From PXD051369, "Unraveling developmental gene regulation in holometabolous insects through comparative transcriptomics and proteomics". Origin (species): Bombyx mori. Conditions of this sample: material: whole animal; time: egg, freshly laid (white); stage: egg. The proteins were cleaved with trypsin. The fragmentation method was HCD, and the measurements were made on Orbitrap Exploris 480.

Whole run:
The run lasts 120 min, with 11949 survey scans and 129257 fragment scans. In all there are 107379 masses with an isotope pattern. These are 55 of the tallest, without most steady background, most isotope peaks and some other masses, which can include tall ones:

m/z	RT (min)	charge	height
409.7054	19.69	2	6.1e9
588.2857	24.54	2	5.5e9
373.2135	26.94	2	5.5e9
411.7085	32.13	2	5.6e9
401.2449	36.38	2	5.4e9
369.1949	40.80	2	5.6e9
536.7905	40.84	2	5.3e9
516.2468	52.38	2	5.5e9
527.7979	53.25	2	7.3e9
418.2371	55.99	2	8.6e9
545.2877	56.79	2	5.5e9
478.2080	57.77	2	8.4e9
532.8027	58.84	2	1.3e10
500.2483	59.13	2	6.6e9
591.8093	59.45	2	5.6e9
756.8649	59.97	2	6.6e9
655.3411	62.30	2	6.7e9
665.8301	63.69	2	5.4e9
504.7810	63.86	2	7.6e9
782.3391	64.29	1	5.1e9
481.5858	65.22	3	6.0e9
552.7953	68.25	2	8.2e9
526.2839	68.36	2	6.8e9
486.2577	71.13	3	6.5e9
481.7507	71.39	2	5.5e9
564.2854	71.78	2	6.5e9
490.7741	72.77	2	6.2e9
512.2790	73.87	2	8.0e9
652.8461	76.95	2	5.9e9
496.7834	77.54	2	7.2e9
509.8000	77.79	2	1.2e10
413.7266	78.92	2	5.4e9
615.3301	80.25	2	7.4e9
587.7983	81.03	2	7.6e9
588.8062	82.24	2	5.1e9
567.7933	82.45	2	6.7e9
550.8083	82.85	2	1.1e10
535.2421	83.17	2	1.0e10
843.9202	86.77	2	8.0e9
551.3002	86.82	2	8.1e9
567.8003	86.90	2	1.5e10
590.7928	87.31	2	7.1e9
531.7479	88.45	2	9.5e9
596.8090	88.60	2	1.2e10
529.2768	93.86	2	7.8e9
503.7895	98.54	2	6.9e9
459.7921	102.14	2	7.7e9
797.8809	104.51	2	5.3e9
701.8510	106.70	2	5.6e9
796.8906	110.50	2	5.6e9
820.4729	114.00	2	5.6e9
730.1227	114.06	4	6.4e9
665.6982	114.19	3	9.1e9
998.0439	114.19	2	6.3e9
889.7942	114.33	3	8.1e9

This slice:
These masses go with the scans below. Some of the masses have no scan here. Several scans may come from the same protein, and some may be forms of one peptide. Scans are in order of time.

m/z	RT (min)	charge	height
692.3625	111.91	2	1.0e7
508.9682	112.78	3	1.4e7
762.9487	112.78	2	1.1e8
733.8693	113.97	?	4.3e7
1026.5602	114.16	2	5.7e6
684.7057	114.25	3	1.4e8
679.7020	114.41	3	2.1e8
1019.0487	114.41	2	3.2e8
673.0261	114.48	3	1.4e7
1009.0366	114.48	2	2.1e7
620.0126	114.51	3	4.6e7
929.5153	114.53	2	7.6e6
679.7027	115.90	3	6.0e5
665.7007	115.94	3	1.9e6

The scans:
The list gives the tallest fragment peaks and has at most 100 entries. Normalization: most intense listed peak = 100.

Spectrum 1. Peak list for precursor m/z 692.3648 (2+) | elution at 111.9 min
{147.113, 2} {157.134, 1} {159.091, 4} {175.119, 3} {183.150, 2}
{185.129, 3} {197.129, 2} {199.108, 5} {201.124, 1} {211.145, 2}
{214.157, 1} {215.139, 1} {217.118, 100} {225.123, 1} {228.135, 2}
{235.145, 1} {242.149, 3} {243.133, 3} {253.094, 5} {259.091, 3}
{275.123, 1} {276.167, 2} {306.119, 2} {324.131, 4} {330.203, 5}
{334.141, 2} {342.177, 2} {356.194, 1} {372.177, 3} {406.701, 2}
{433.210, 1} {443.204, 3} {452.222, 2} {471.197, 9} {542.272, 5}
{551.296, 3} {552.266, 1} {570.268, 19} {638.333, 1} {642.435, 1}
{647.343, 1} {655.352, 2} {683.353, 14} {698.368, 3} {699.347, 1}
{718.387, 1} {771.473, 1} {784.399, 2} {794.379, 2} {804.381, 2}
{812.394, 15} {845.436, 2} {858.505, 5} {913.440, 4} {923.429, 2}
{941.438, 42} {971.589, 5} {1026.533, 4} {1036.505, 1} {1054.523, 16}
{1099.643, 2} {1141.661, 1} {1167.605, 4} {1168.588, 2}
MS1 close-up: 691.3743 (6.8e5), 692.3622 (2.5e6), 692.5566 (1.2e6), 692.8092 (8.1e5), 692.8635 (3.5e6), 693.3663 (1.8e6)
Possible peptides:
- HDAFVLEEILPT [0.99]
Protein: Vitellogenin (VG, Q27309)
Labelled peaks: 183.15 (int(LP-CO)), 199.11 (y2-H2O), 211.15 (int(LP)), 215.14 (int(LE-CO)), 217.12 (y2), 225.12 (int(LE-H2O)), 243.13 (int(LE)), 253.09 (b2), 259.09 (int(EE)), 306.12 (b3-H2O), 324.13 (b3), 330.20 (y3), 334.14 (int(DAF)), 342.18 (b6++), 372.18 (int(LEE)), 406.70 (b7++), 433.21 (int(DAFV)), 443.20 (a4), 471.20 (b4), 542.27 (a5), 570.27 (b5), 655.35 (a6), 683.35 (b6), 784.40 (a7), 794.38 (b7-H2O), 812.39 (b7), 913.44 (a8), 923.43 (b8-H2O), 941.44 (b8), 1026.53 (a9), 1036.51 (b9-H2O), 1054.52 (b9), 1167.61 (b10)

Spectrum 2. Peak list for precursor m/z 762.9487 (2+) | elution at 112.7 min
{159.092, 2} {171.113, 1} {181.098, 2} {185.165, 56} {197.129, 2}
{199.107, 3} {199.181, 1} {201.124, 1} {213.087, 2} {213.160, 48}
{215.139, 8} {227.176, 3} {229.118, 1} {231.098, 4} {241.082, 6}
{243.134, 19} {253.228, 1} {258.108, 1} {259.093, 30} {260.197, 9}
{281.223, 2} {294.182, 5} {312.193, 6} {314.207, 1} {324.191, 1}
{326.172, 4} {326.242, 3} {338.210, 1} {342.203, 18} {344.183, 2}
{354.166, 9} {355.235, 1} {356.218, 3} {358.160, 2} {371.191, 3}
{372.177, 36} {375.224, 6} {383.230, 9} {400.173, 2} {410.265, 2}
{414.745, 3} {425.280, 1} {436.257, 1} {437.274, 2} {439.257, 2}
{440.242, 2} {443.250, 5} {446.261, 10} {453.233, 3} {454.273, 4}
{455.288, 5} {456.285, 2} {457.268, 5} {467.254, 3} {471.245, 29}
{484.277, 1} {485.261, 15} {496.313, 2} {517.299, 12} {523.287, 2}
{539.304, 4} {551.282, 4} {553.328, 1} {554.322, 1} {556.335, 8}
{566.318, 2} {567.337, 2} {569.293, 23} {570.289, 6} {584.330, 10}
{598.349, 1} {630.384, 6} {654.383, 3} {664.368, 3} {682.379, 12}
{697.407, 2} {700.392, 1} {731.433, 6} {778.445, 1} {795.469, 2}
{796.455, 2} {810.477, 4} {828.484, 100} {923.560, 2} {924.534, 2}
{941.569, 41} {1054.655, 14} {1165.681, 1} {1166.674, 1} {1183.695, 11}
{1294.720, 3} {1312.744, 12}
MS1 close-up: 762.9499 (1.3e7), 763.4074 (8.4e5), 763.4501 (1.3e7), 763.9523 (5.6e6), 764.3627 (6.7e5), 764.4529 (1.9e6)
Possible peptides:
- VLEEILPTLAADLK [0.99]
Protein: Vitellogenin (VG, Q27309)
Labelled peaks: 171.11 (int(PT-CO)), 181.10 (int(PT-H2O)), 185.17 (a2), 197.13 (int(TL-H2O)), 199.11 (int(PT)), 199.18 (int(IL-CO)), 201.12 (int(DL-CO)), 213.16 (b2), 215.14 (int(TL)), 227.18 (int(IL)), 229.12 (int(DL)), 231.10 (int(EE-CO)), 241.08 (int(EE-H2O)), 243.13 (int(LE)), 258.11 (int(AAD)), 259.09 (int(EE)), 260.20 (y2), 294.18 (int(LPT-H2O)), 312.19 (int(LPT)), 314.21 (a3), 324.19 (b3-H2O), 338.21 (int(EIL-H2O)), 342.20 (b3), 354.17 (int(LEE-H2O)), 356.22 (int(EIL)), 371.19 (int(LAAD)), 372.18 (int(LEE)), 375.22 (y3), 383.23 (int(PTLA)), 414.75 (y8++), 425.28 (int(ILPT)), 443.25 (a4), 446.26 (y4), 453.23 (b4-H2O), 471.25 (b4), 485.26 (int(LEEI)), 517.30 (y5), 556.34 (a5), 566.32 (b5-H2O), 569.29 (int(PTLAAD)), 584.33 (b5), 630.38 (y6), 731.43 (y7), 810.48 (y8-H2O), 828.48 (y8), 923.56 (y9-H2O), 924.53 (y9-NH3), 941.57 (y9), 1054.66 (y10), 1165.68 (y11-H2O), 1166.67 (y11-NH3), 1183.70 (y11), 1294.72 (y12-H2O), 1312.74 (y12)

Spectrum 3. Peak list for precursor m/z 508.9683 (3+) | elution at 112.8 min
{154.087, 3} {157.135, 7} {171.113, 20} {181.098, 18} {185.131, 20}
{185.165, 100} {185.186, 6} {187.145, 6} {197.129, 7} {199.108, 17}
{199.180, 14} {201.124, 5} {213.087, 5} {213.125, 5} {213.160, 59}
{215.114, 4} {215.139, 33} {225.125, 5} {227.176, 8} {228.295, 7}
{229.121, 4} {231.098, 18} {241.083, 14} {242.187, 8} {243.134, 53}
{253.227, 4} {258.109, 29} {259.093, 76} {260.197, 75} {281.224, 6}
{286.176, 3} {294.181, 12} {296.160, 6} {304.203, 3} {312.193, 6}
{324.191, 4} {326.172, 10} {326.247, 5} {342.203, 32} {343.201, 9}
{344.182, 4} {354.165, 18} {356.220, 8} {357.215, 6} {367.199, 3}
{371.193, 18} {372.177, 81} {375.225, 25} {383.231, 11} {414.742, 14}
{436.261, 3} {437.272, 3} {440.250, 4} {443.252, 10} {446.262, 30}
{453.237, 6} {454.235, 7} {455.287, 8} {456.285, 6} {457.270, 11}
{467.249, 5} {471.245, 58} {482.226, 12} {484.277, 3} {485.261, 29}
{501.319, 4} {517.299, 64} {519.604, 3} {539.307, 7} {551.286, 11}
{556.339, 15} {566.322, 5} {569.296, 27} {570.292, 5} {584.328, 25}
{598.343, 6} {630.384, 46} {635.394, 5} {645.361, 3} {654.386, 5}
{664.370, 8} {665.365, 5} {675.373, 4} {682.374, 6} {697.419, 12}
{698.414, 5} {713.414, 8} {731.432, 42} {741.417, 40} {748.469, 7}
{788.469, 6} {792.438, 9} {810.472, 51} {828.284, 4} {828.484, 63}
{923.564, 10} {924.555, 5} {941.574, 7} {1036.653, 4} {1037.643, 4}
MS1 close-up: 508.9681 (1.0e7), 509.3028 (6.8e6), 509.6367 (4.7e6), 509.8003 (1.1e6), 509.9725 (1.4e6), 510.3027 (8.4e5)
The same neutral mass as scan 2, at another charge and at about the same time. Recurring here: that scan's y3, y4, y5, y6, y7, y8, y8++ and y9.
Possible peptides:
- VLEEILPTLAADLK [0.99]
Protein: Vitellogenin (VG, Q27309)
Labelled peaks: 157.14 (int(LA-CO)), 171.11 (int(PT-CO)), 181.10 (int(PT-H2O)), 185.13 (int(LA)), 185.17 (a2), 187.15 (int(TL-CO)), 197.13 (int(TL-H2O)), 199.11 (int(PT)), 199.18 (int(IL-CO)), 201.12 (int(DL-CO)), 213.16 (b2), 215.14 (int(TL)), 225.13 (int(LE-H2O)), 227.18 (int(IL)), 229.12 (int(DL)), 231.10 (int(EE-CO)), 241.08 (int(EE-H2O)), 242.19 (y2-H2O), 243.13 (int(LE)), 258.11 (int(AAD)), 259.09 (int(EE)), 260.20 (y2), 286.18 (int(TLA)), 294.18 (int(LPT-H2O)), 312.19 (int(LPT)), 324.19 (b3-H2O), 342.20 (b3), 354.17 (int(LEE-H2O)), 356.22 (int(EIL)), 357.22 (y3-H2O), 371.19 (int(LAAD)), 372.18 (int(LEE)), 375.23 (y3), 383.23 (int(PTLA)), 414.74 (y8++), 443.25 (a4), 446.26 (y4), 453.24 (b4-H2O), 471.25 (b4), 485.26 (int(LEEI)), 517.30 (y5), 556.34 (a5), 566.32 (b5-H2O), 569.30 (int(PTLAAD)), 584.33 (b5), 630.38 (y6), 697.42 (b6), 713.41 (y13++), 731.43 (y7), 810.47 (y8-H2O), 828.48 (y8), 923.56 (y9-H2O), 941.57 (y9)

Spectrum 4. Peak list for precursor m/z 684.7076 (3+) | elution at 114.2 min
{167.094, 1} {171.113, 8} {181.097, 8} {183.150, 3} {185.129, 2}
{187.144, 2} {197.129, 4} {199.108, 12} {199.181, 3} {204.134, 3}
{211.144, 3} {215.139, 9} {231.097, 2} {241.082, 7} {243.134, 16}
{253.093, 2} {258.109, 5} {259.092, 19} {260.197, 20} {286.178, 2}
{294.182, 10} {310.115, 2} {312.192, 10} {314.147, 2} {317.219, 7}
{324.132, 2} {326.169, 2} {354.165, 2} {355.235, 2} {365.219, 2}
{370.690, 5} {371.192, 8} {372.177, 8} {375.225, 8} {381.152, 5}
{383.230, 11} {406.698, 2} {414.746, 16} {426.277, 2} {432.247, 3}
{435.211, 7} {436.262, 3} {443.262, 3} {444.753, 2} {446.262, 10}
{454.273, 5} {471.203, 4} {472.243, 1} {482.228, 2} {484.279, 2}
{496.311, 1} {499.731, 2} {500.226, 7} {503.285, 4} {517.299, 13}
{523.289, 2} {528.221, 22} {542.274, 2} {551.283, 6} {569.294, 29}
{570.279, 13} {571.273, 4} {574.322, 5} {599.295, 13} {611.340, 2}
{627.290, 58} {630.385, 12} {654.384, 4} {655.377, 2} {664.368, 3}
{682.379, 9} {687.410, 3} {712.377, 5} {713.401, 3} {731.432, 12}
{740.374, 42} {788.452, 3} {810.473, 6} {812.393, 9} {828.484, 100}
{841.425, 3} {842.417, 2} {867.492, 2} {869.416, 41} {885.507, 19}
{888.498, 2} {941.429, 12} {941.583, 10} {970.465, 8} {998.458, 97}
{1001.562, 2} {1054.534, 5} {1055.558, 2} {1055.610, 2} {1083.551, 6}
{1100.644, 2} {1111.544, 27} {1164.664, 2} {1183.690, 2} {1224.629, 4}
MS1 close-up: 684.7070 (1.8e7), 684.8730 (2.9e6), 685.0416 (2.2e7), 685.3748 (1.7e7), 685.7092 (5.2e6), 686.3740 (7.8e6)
Possible peptides:
- H[+57.0215]DAFVLEEILPTLAADLK [0.40]
- [+57.0215]-HDAFVLEEILPTLAADLK [0.25]
- HD[+57.0215]AFVLEEILPTLAADLK [0.05]
Protein: Vitellogenin (VG, Q27309), if the peptide is right
Labelled peaks (first sequence): 167.09 (a1), 171.11 (int(PT-CO)), 181.10 (int(PT-H2O)), 183.15 (int(LP-CO)), 185.13 (int(LA)), 187.14 (int(TL-CO)), 197.13 (int(TL-H2O)), 199.11 (int(PT)), 211.14 (int(LP)), 215.14 (int(TL)), 231.10 (int(EE-CO)), 241.08 (int(EE-H2O)), 243.13 (int(LE)), 258.11 (int(AAD)), 259.09 (int(EE)), 260.20 (y2), 286.18 (int(TLA)), 294.18 (int(LPT-H2O)), 310.12 (b2), 312.19 (int(LPT)), 314.15 (b5++), 354.17 (int(LEE-H2O)), 370.69 (b6++), 371.19 (int(LAAD)), 372.18 (int(LEE)), 375.23 (y3), 381.15 (b3), 383.23 (int(PTLA)), 414.75 (y8++), 435.21 (b7++), 446.26 (y4), 499.73 (b8++), 500.23 (a4), 517.30 (y5), 528.22 (b4), 569.29 (int(PTLAAD)), 599.30 (a5), 627.29 (b5), 630.39 (y6), 712.38 (a6), 731.43 (y7), 740.37 (b6), 810.47 (y8-H2O), 828.48 (y8), 841.43 (a7), 869.42 (b7), 970.47 (a8), 998.46 (b8), 1083.55 (a9), 1111.54 (b9), 1183.69 (y11), 1224.63 (b10)

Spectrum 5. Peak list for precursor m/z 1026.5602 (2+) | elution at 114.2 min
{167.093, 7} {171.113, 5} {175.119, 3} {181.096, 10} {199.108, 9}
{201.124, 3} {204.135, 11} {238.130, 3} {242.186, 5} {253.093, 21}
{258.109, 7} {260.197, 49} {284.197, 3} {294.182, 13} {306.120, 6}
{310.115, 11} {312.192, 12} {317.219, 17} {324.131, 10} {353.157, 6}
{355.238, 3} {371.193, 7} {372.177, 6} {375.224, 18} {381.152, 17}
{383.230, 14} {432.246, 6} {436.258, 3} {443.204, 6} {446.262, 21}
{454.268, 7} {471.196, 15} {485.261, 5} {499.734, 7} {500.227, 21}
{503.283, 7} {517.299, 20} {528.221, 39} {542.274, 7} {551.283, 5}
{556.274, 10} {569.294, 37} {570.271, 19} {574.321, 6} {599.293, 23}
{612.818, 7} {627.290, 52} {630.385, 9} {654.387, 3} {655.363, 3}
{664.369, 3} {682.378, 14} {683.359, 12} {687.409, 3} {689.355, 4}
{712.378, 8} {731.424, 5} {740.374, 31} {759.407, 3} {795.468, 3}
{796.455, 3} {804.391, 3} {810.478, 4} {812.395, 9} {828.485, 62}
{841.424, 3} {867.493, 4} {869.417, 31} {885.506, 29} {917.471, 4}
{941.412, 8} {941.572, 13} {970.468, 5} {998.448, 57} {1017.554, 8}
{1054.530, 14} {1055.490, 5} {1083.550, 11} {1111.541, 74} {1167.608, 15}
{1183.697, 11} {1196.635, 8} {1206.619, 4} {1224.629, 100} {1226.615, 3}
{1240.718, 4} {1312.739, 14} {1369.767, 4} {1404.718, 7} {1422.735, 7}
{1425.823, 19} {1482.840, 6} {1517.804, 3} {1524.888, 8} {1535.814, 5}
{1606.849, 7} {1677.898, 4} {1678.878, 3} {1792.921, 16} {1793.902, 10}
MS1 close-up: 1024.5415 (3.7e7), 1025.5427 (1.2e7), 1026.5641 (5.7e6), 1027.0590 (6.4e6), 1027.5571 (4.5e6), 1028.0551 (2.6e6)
Possible peptides:
- H[+57.0215]DAFVLEEILPTLAADLK [0.35]
- HD[+57.0215]AFVLEEILPTLAADLK [0.10]
Protein: Vitellogenin (VG, Q27309), if the peptide is right
Labelled peaks (first sequence): 167.09 (a1), 171.11 (int(PT-CO)), 181.10 (int(PT-H2O)), 199.11 (int(PT)), 242.19 (y2-H2O), 258.11 (int(AAD)), 260.20 (y2), 294.18 (int(LPT-H2O)), 310.12 (b2), 312.19 (int(LPT)), 353.16 (a3), 371.19 (int(LAAD)), 372.18 (int(LEE)), 375.22 (y3), 381.15 (b3), 383.23 (int(PTLA)), 446.26 (y4), 454.27 (int(PTLAA)), 485.26 (int(LEEI)), 500.23 (a4), 517.30 (y5), 528.22 (b4), 556.27 (b9++), 569.29 (int(PTLAAD)), 599.29 (a5), 612.82 (b10++), 627.29 (b5), 630.39 (y6), 712.38 (a6), 731.42 (y7), 740.37 (b6), 759.41 (b13-H2O++), 810.48 (y8-H2O), 828.49 (y8), 841.42 (a7), 869.42 (b7), 941.57 (y9), 1017.55 (precursor-H2O++), 1083.55 (a9), 1111.54 (b9), 1183.70 (y11), 1196.64 (a10), 1206.62 (b10-H2O), 1224.63 (b10), 1312.74 (y12), 1404.72 (b12-H2O), 1422.74 (b12), 1425.82 (y13), 1517.80 (b13-H2O), 1524.89 (y14), 1535.81 (b13), 1606.85 (b14), 1677.90 (b15), 1792.92 (b16)

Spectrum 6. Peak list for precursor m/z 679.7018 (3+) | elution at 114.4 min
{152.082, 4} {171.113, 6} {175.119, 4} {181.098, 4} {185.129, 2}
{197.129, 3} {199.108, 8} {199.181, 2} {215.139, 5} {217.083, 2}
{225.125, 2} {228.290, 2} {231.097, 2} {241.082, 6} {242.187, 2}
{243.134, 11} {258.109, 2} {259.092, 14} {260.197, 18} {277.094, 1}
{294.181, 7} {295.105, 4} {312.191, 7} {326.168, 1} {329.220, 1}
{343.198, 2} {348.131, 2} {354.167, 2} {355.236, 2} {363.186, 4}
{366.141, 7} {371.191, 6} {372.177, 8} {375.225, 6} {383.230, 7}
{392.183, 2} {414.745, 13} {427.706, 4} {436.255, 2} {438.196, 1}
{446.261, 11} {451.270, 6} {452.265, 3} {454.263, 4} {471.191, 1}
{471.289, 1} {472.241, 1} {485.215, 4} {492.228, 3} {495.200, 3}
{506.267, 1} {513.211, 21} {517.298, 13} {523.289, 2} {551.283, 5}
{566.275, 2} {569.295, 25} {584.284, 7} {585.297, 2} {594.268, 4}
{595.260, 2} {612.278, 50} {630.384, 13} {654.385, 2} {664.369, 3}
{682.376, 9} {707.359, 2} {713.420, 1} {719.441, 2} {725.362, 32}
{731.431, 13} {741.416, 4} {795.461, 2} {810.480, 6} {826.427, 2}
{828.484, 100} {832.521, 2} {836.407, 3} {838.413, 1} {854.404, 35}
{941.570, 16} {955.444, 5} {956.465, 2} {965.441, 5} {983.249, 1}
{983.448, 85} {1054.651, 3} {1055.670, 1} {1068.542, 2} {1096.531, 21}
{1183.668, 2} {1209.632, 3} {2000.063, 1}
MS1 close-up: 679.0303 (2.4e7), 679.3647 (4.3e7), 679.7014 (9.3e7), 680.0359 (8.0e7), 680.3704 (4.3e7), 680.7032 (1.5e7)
Against scan 3, this peptide measures about 512.20 Da heavier. Shared peaks include that scan's y4, y5, y6, y7, y8, y8++, y9 and y13++. Moved by the same mass: scan 3's b2 to 725.36 (b6 here), b3 to 854.40 (b7 here), b4 to 983.45 (b8 here), b5 to 1096.53 (b9 here).
Possible peptides:
- [+42.0106]-HDAFVLEEILPTLAADLK [0.85]
Protein: Vitellogenin (VG, Q27309)
Labelled peaks: 152.08 (a1), 171.11 (int(PT-CO)), 181.10 (int(PT-H2O)), 185.13 (int(LA)), 197.13 (int(TL-H2O)), 199.11 (int(PT)), 215.14 (int(TL)), 225.13 (int(LE-H2O)), 231.10 (int(EE-CO)), 241.08 (int(EE-H2O)), 242.19 (y2-H2O), 243.13 (int(LE)), 258.11 (int(AAD)), 259.09 (int(EE)), 260.20 (y2), 277.09 (b2-H2O), 294.18 (int(LPT-H2O)), 295.11 (b2), 312.19 (int(LPT)), 348.13 (b3-H2O), 354.17 (int(LEE-H2O)), 363.19 (b6++), 366.14 (b3), 371.19 (int(LAAD)), 372.18 (int(LEE)), 375.23 (y3), 383.23 (int(PTLA)), 414.75 (y8++), 427.71 (b7++), 446.26 (y4), 454.26 (int(PTLAA)), 471.29 (y9++), 485.22 (a4), 492.23 (b8++), 495.20 (b4-H2O), 513.21 (b4), 517.30 (y5), 569.30 (int(PTLAAD)), 584.28 (a5), 594.27 (b5-H2O), 612.28 (b5), 630.38 (y6), 707.36 (b6-H2O), 713.42 (y13++), 725.36 (b6), 731.43 (y7), 810.48 (y8-H2O), 828.48 (y8), 854.40 (b7), 941.57 (y9), 965.44 (b8-H2O), 983.45 (b8), 1054.65 (y10), 1068.54 (a9), 1096.53 (b9)

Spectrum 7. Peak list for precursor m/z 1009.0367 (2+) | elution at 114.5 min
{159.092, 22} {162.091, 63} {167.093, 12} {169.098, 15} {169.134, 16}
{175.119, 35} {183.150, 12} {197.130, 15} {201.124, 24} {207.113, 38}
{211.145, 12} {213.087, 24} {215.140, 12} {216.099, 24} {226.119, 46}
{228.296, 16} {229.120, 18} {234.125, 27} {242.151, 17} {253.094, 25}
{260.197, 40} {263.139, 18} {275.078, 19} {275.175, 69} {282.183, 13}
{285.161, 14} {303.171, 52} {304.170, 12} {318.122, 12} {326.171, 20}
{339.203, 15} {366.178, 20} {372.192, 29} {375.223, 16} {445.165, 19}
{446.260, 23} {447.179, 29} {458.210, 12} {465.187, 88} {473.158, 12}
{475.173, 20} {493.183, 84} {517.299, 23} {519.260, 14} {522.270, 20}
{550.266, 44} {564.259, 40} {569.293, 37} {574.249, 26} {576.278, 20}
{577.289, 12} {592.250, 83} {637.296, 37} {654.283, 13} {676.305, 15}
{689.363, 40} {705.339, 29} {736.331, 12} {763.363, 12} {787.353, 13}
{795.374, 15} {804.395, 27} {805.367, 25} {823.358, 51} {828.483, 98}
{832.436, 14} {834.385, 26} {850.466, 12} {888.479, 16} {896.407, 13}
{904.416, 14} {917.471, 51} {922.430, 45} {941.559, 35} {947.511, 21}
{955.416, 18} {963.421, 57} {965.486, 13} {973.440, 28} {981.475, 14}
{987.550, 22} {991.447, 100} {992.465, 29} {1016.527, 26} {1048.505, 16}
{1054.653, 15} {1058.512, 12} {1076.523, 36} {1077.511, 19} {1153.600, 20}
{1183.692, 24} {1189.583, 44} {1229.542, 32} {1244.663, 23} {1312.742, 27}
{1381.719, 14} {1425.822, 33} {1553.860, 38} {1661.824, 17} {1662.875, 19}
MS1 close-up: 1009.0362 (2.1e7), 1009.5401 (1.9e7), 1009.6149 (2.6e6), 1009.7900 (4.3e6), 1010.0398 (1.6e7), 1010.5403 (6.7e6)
Compared with scan 6, this peptide measures about 20.02 Da lighter. The peaks in common include scan 6's y2, y3, y4, y5, y8, y9 and y10. Moved by the same mass: scan 6's b2 to 275.08, b4 to 493.18, b5 to 592.25, b6 to 705.34, b7 to 834.39.
Possible peptides:
- HDAFVLEEILPTLAADLK plus a sodium ion in place of a proton (+21.982 Da), site not determined [0.90]
Protein: Vitellogenin (VG, Q27309)
Labelled peaks: 260.20 (y2), 275.08 (b2), 318.12 (a3), 375.22 (y3), 446.26 (y4), 465.19 (a4), 475.17 (b4-H2O), 493.18 (b4), 517.30 (y5), 564.26 (a5), 569.29 (int(PTLAAD)), 574.25 (b5-H2O), 592.25 (b5), 705.34 (b6), 828.48 (y8), 834.39 (b7), 941.56 (y9), 963.42 (b8), 1048.51 (a9), 1054.65 (y10), 1058.51 (b9-H2O), 1076.52 (b9), 1183.69 (y11), 1189.58 (b10), 1312.74 (y12), 1425.82 (y13)

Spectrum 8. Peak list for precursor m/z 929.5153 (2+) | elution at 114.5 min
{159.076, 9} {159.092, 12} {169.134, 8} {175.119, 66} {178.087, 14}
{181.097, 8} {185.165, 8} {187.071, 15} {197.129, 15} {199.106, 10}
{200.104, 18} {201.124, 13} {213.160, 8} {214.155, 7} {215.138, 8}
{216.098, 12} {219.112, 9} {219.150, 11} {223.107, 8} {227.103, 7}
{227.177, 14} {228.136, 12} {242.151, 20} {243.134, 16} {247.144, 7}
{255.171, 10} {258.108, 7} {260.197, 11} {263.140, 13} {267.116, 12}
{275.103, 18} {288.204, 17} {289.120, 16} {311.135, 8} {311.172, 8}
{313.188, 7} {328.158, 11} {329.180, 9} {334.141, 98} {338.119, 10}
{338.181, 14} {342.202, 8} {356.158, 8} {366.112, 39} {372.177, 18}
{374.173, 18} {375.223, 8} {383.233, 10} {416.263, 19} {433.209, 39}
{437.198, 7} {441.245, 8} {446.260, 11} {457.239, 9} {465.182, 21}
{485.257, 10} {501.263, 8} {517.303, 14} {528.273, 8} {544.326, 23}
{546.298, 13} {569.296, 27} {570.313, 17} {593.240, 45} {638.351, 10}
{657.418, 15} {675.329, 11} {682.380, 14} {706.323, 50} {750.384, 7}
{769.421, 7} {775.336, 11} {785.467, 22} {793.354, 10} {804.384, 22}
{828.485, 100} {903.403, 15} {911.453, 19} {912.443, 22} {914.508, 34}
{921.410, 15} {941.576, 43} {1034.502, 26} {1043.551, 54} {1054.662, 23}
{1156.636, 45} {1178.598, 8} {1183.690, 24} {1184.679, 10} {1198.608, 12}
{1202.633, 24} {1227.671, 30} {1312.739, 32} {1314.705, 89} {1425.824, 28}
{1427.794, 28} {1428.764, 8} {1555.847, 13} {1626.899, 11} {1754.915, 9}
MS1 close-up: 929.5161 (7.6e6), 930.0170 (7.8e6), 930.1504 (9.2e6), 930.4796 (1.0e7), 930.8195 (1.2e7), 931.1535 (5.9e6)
Against scan 3, this peptide measures about 333.13 Da heavier. Shared peaks include that scan's y2, y3, y4, y5, y8 and y9. Moved by the same mass: that scan's b2 to 546.30 (b5 here), b3 to 675.33 (b6 here), b4 to 804.38 (b7 here).
Possible peptides:
- DAFVLEEILPTLAADLK [0.99]
Protein: Vitellogenin (VG, Q27309)
Labelled peaks: 159.08 (a2), 187.07 (b2), 258.11 (int(AAD)), 260.20 (y2), 334.14 (b3), 342.20 (int(VLE)), 372.18 (int(LEE)), 375.22 (y3), 433.21 (b4), 446.26 (y4), 517.30 (y5), 528.27 (b5-H2O), 546.30 (b5), 569.30 (int(PTLAAD)), 675.33 (b6), 804.38 (b7), 828.49 (y8), 941.58 (y9), 1054.66 (y10), 1183.69 (y11), 1312.74 (y12), 1425.82 (y13)

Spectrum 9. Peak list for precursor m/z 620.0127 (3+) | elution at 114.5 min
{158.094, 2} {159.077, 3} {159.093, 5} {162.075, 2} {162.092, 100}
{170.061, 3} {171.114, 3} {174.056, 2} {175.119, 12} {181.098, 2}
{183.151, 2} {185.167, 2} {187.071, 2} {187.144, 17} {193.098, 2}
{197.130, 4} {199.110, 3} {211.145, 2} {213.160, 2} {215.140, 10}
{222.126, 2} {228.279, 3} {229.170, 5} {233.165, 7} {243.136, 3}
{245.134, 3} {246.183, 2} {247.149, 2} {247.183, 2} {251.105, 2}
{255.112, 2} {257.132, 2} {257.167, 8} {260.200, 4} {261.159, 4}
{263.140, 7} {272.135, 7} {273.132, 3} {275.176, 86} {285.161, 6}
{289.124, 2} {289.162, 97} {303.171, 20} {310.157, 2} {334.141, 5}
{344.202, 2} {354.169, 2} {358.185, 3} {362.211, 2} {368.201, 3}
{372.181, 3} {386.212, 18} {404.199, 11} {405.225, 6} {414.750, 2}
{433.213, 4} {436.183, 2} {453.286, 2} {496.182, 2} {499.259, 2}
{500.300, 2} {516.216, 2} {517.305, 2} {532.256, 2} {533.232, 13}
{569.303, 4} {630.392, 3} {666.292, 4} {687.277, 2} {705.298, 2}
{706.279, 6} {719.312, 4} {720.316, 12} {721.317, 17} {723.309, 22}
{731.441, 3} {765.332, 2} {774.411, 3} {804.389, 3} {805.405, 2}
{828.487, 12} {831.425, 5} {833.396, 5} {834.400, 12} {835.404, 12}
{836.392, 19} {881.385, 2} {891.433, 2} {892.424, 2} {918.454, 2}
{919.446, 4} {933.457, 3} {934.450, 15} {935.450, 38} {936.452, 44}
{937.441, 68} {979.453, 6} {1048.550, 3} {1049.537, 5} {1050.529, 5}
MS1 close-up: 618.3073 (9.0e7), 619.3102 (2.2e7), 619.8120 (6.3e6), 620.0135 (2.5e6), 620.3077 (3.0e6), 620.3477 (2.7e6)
The same neutral mass as scan 8, in a different charge state and at about the same time. Shared peaks include that scan's b2, b3, b4, b7, y2, y5 and y8.
Possible peptides:
- DAFVLEEILPTLAADLK [0.55]
Protein: Vitellogenin (VG, Q27309), if the peptide is right
Labelled peaks: 159.08 (a2), 187.07 (b2), 260.20 (y2), 334.14 (b3), 414.75 (y8++), 433.21 (b4), 517.31 (y5), 630.39 (y6), 731.44 (y7), 804.39 (b7), 828.49 (y8)

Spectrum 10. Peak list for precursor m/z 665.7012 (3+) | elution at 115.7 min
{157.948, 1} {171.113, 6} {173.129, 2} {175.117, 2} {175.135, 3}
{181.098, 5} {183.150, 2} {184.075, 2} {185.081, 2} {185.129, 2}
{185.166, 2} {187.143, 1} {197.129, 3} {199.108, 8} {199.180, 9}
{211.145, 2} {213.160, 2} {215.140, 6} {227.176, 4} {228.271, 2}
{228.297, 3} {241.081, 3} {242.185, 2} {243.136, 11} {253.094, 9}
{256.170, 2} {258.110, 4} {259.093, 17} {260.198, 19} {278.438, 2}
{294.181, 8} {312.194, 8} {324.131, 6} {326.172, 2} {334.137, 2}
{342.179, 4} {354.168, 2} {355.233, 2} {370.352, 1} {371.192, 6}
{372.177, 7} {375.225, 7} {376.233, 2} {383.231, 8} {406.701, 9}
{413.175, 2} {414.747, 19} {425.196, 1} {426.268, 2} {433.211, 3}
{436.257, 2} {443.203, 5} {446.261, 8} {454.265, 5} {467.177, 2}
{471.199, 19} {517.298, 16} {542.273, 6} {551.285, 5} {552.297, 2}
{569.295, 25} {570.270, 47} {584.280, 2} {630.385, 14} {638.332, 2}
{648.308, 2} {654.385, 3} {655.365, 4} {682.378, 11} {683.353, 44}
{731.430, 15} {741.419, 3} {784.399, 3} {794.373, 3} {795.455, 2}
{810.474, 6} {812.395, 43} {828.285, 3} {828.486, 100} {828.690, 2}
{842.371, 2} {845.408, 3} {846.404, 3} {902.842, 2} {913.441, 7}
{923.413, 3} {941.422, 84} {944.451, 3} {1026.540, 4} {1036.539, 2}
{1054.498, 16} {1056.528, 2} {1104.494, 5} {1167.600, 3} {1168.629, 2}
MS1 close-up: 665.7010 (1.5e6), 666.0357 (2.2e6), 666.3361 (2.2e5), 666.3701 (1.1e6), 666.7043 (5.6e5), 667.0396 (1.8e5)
Against scan 7, the neutral mass is about 21.98 Da lighter. The peaks in common include that scan's y2, y3, y4, y5 and y8. Moved by the same mass: that scan's b2 to 253.09, b4 to 471.20, b5 to 570.27, b6 to 683.35, b7 to 812.40.
Possible peptides:
- HDAFVLEEILPTLAADLK [0.99]
Protein: Vitellogenin (VG, Q27309)
Labelled peaks: 171.11 (int(PT-CO)), 181.10 (int(PT-H2O)), 183.15 (int(LP-CO)), 185.13 (int(LA)), 185.17 (int(VL-CO)), 187.14 (int(TL-CO)), 197.13 (int(TL-H2O)), 199.11 (int(PT)), 199.18 (int(IL-CO)), 211.15 (int(LP)), 213.16 (int(VL)), 215.14 (int(TL)), 227.18 (int(IL)), 241.08 (int(EE-H2O)), 242.19 (y2-H2O), 243.14 (int(LE)), 253.09 (b2), 258.11 (int(AAD)), 259.09 (int(EE)), 260.20 (y2), 294.18 (int(LPT-H2O)), 312.19 (int(LPT)), 324.13 (b3), 342.18 (b6++), 354.17 (int(LEE-H2O)), 371.19 (int(LAAD)), 372.18 (int(LEE)), 375.23 (y3), 383.23 (int(PTLA)), 406.70 (b7++), 414.75 (y8++), 433.21 (int(DAFV)), 443.20 (a4), 446.26 (y4), 454.27 (int(PTLAA)), 471.20 (b4), 517.30 (y5), 542.27 (a5), 569.30 (int(PTLAAD)), 570.27 (b5), 630.39 (y6), 683.35 (b6), 731.43 (y7), 784.40 (a7), 810.47 (y8-H2O), 812.40 (b7), 828.49 (y8), 1167.60 (b10)

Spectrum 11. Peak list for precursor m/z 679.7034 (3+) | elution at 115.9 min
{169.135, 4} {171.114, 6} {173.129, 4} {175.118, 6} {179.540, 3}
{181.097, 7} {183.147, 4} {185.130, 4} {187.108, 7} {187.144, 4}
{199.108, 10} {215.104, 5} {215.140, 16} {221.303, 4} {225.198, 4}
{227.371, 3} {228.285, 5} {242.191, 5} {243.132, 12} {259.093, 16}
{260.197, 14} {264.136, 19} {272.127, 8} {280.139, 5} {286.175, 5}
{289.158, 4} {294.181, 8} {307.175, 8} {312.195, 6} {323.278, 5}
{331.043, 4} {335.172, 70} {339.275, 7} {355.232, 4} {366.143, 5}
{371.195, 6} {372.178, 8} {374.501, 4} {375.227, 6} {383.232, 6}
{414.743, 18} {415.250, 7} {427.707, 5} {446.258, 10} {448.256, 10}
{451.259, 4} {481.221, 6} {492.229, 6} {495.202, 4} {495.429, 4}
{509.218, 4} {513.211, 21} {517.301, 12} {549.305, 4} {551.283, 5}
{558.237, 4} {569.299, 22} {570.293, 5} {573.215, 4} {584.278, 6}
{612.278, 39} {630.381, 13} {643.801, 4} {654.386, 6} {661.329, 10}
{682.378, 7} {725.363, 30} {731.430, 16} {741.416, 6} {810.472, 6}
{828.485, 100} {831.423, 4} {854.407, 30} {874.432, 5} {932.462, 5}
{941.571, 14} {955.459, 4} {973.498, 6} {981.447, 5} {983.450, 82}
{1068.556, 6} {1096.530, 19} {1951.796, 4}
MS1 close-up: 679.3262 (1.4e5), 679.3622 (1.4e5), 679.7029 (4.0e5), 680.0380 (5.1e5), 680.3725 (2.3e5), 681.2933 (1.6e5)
Same precursor as scan 6, but 2 min later. Shared peaks include scan 6's y3, y4, y5, y6, y7, y8, y8++ and y9.
Possible peptides:
- [+42.0106]-HDAFVLEEILPTLAADLK [0.85]
Protein: Vitellogenin (VG, Q27309)
Labelled peaks: 171.11 (int(PT-CO)), 181.10 (int(PT-H2O)), 185.13 (int(LA)), 187.14 (int(TL-CO)), 199.11 (int(PT)), 215.14 (int(TL)), 243.13 (int(LE)), 259.09 (int(EE)), 260.20 (y2), 286.18 (int(TLA)), 294.18 (int(LPT-H2O)), 312.20 (int(LPT)), 366.14 (b3), 371.20 (int(LAAD)), 372.18 (int(LEE)), 375.23 (y3), 383.23 (int(PTLA)), 414.74 (y8++), 427.71 (b7++), 446.26 (y4), 492.23 (b8++), 495.20 (b4-H2O), 513.21 (b4), 517.30 (y5), 569.30 (int(PTLAAD)), 612.28 (b5), 630.38 (y6), 725.36 (b6), 731.43 (y7), 810.47 (y8-H2O), 828.49 (y8), 854.41 (b7), 941.57 (y9), 955.46 (a8), 983.45 (b8), 1096.53 (b9)

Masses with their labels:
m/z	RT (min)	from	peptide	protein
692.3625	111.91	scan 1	HDAFVLEEILPT	VG
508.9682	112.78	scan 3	VLEEILPTLAADLK	VG
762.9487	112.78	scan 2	VLEEILPTLAADLK	VG
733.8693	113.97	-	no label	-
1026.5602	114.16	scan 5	H[+57.0215]DAFVLEEILPTLAADLK (only a guess)	VG, if the peptide is right
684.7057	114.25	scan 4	H[+57.0215]DAFVLEEILPTLAADLK (only a guess)	VG, if the peptide is right
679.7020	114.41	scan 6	[+42.0106]-HDAFVLEEILPTLAADLK	VG
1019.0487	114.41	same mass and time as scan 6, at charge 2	[+42.0106]-HDAFVLEEILPTLAADLK	VG
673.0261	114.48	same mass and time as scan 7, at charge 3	HDAFVLEEILPTLAADLK, carrying a sodium ion in place of a proton (+21.982 Da) at an undetermined site	VG
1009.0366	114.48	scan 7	HDAFVLEEILPTLAADLK, carrying a sodium ion in place of a proton (+21.982 Da) at an undetermined site	VG
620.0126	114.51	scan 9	DAFVLEEILPTLAADLK (uncertain)	VG, if the peptide is right
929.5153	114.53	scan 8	DAFVLEEILPTLAADLK	VG
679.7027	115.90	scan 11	[+42.0106]-HDAFVLEEILPTLAADLK	VG
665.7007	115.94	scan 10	HDAFVLEEILPTLAADLK	VG

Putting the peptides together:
- Scans 1, 2, 3, 6, 7, 8, 10 and 11: 4 peptides of Vitellogenin (VG, Q27309). These scans cover residues 606-623 of its 1782 residues. Scans 4, 5 and 9 may belong here too.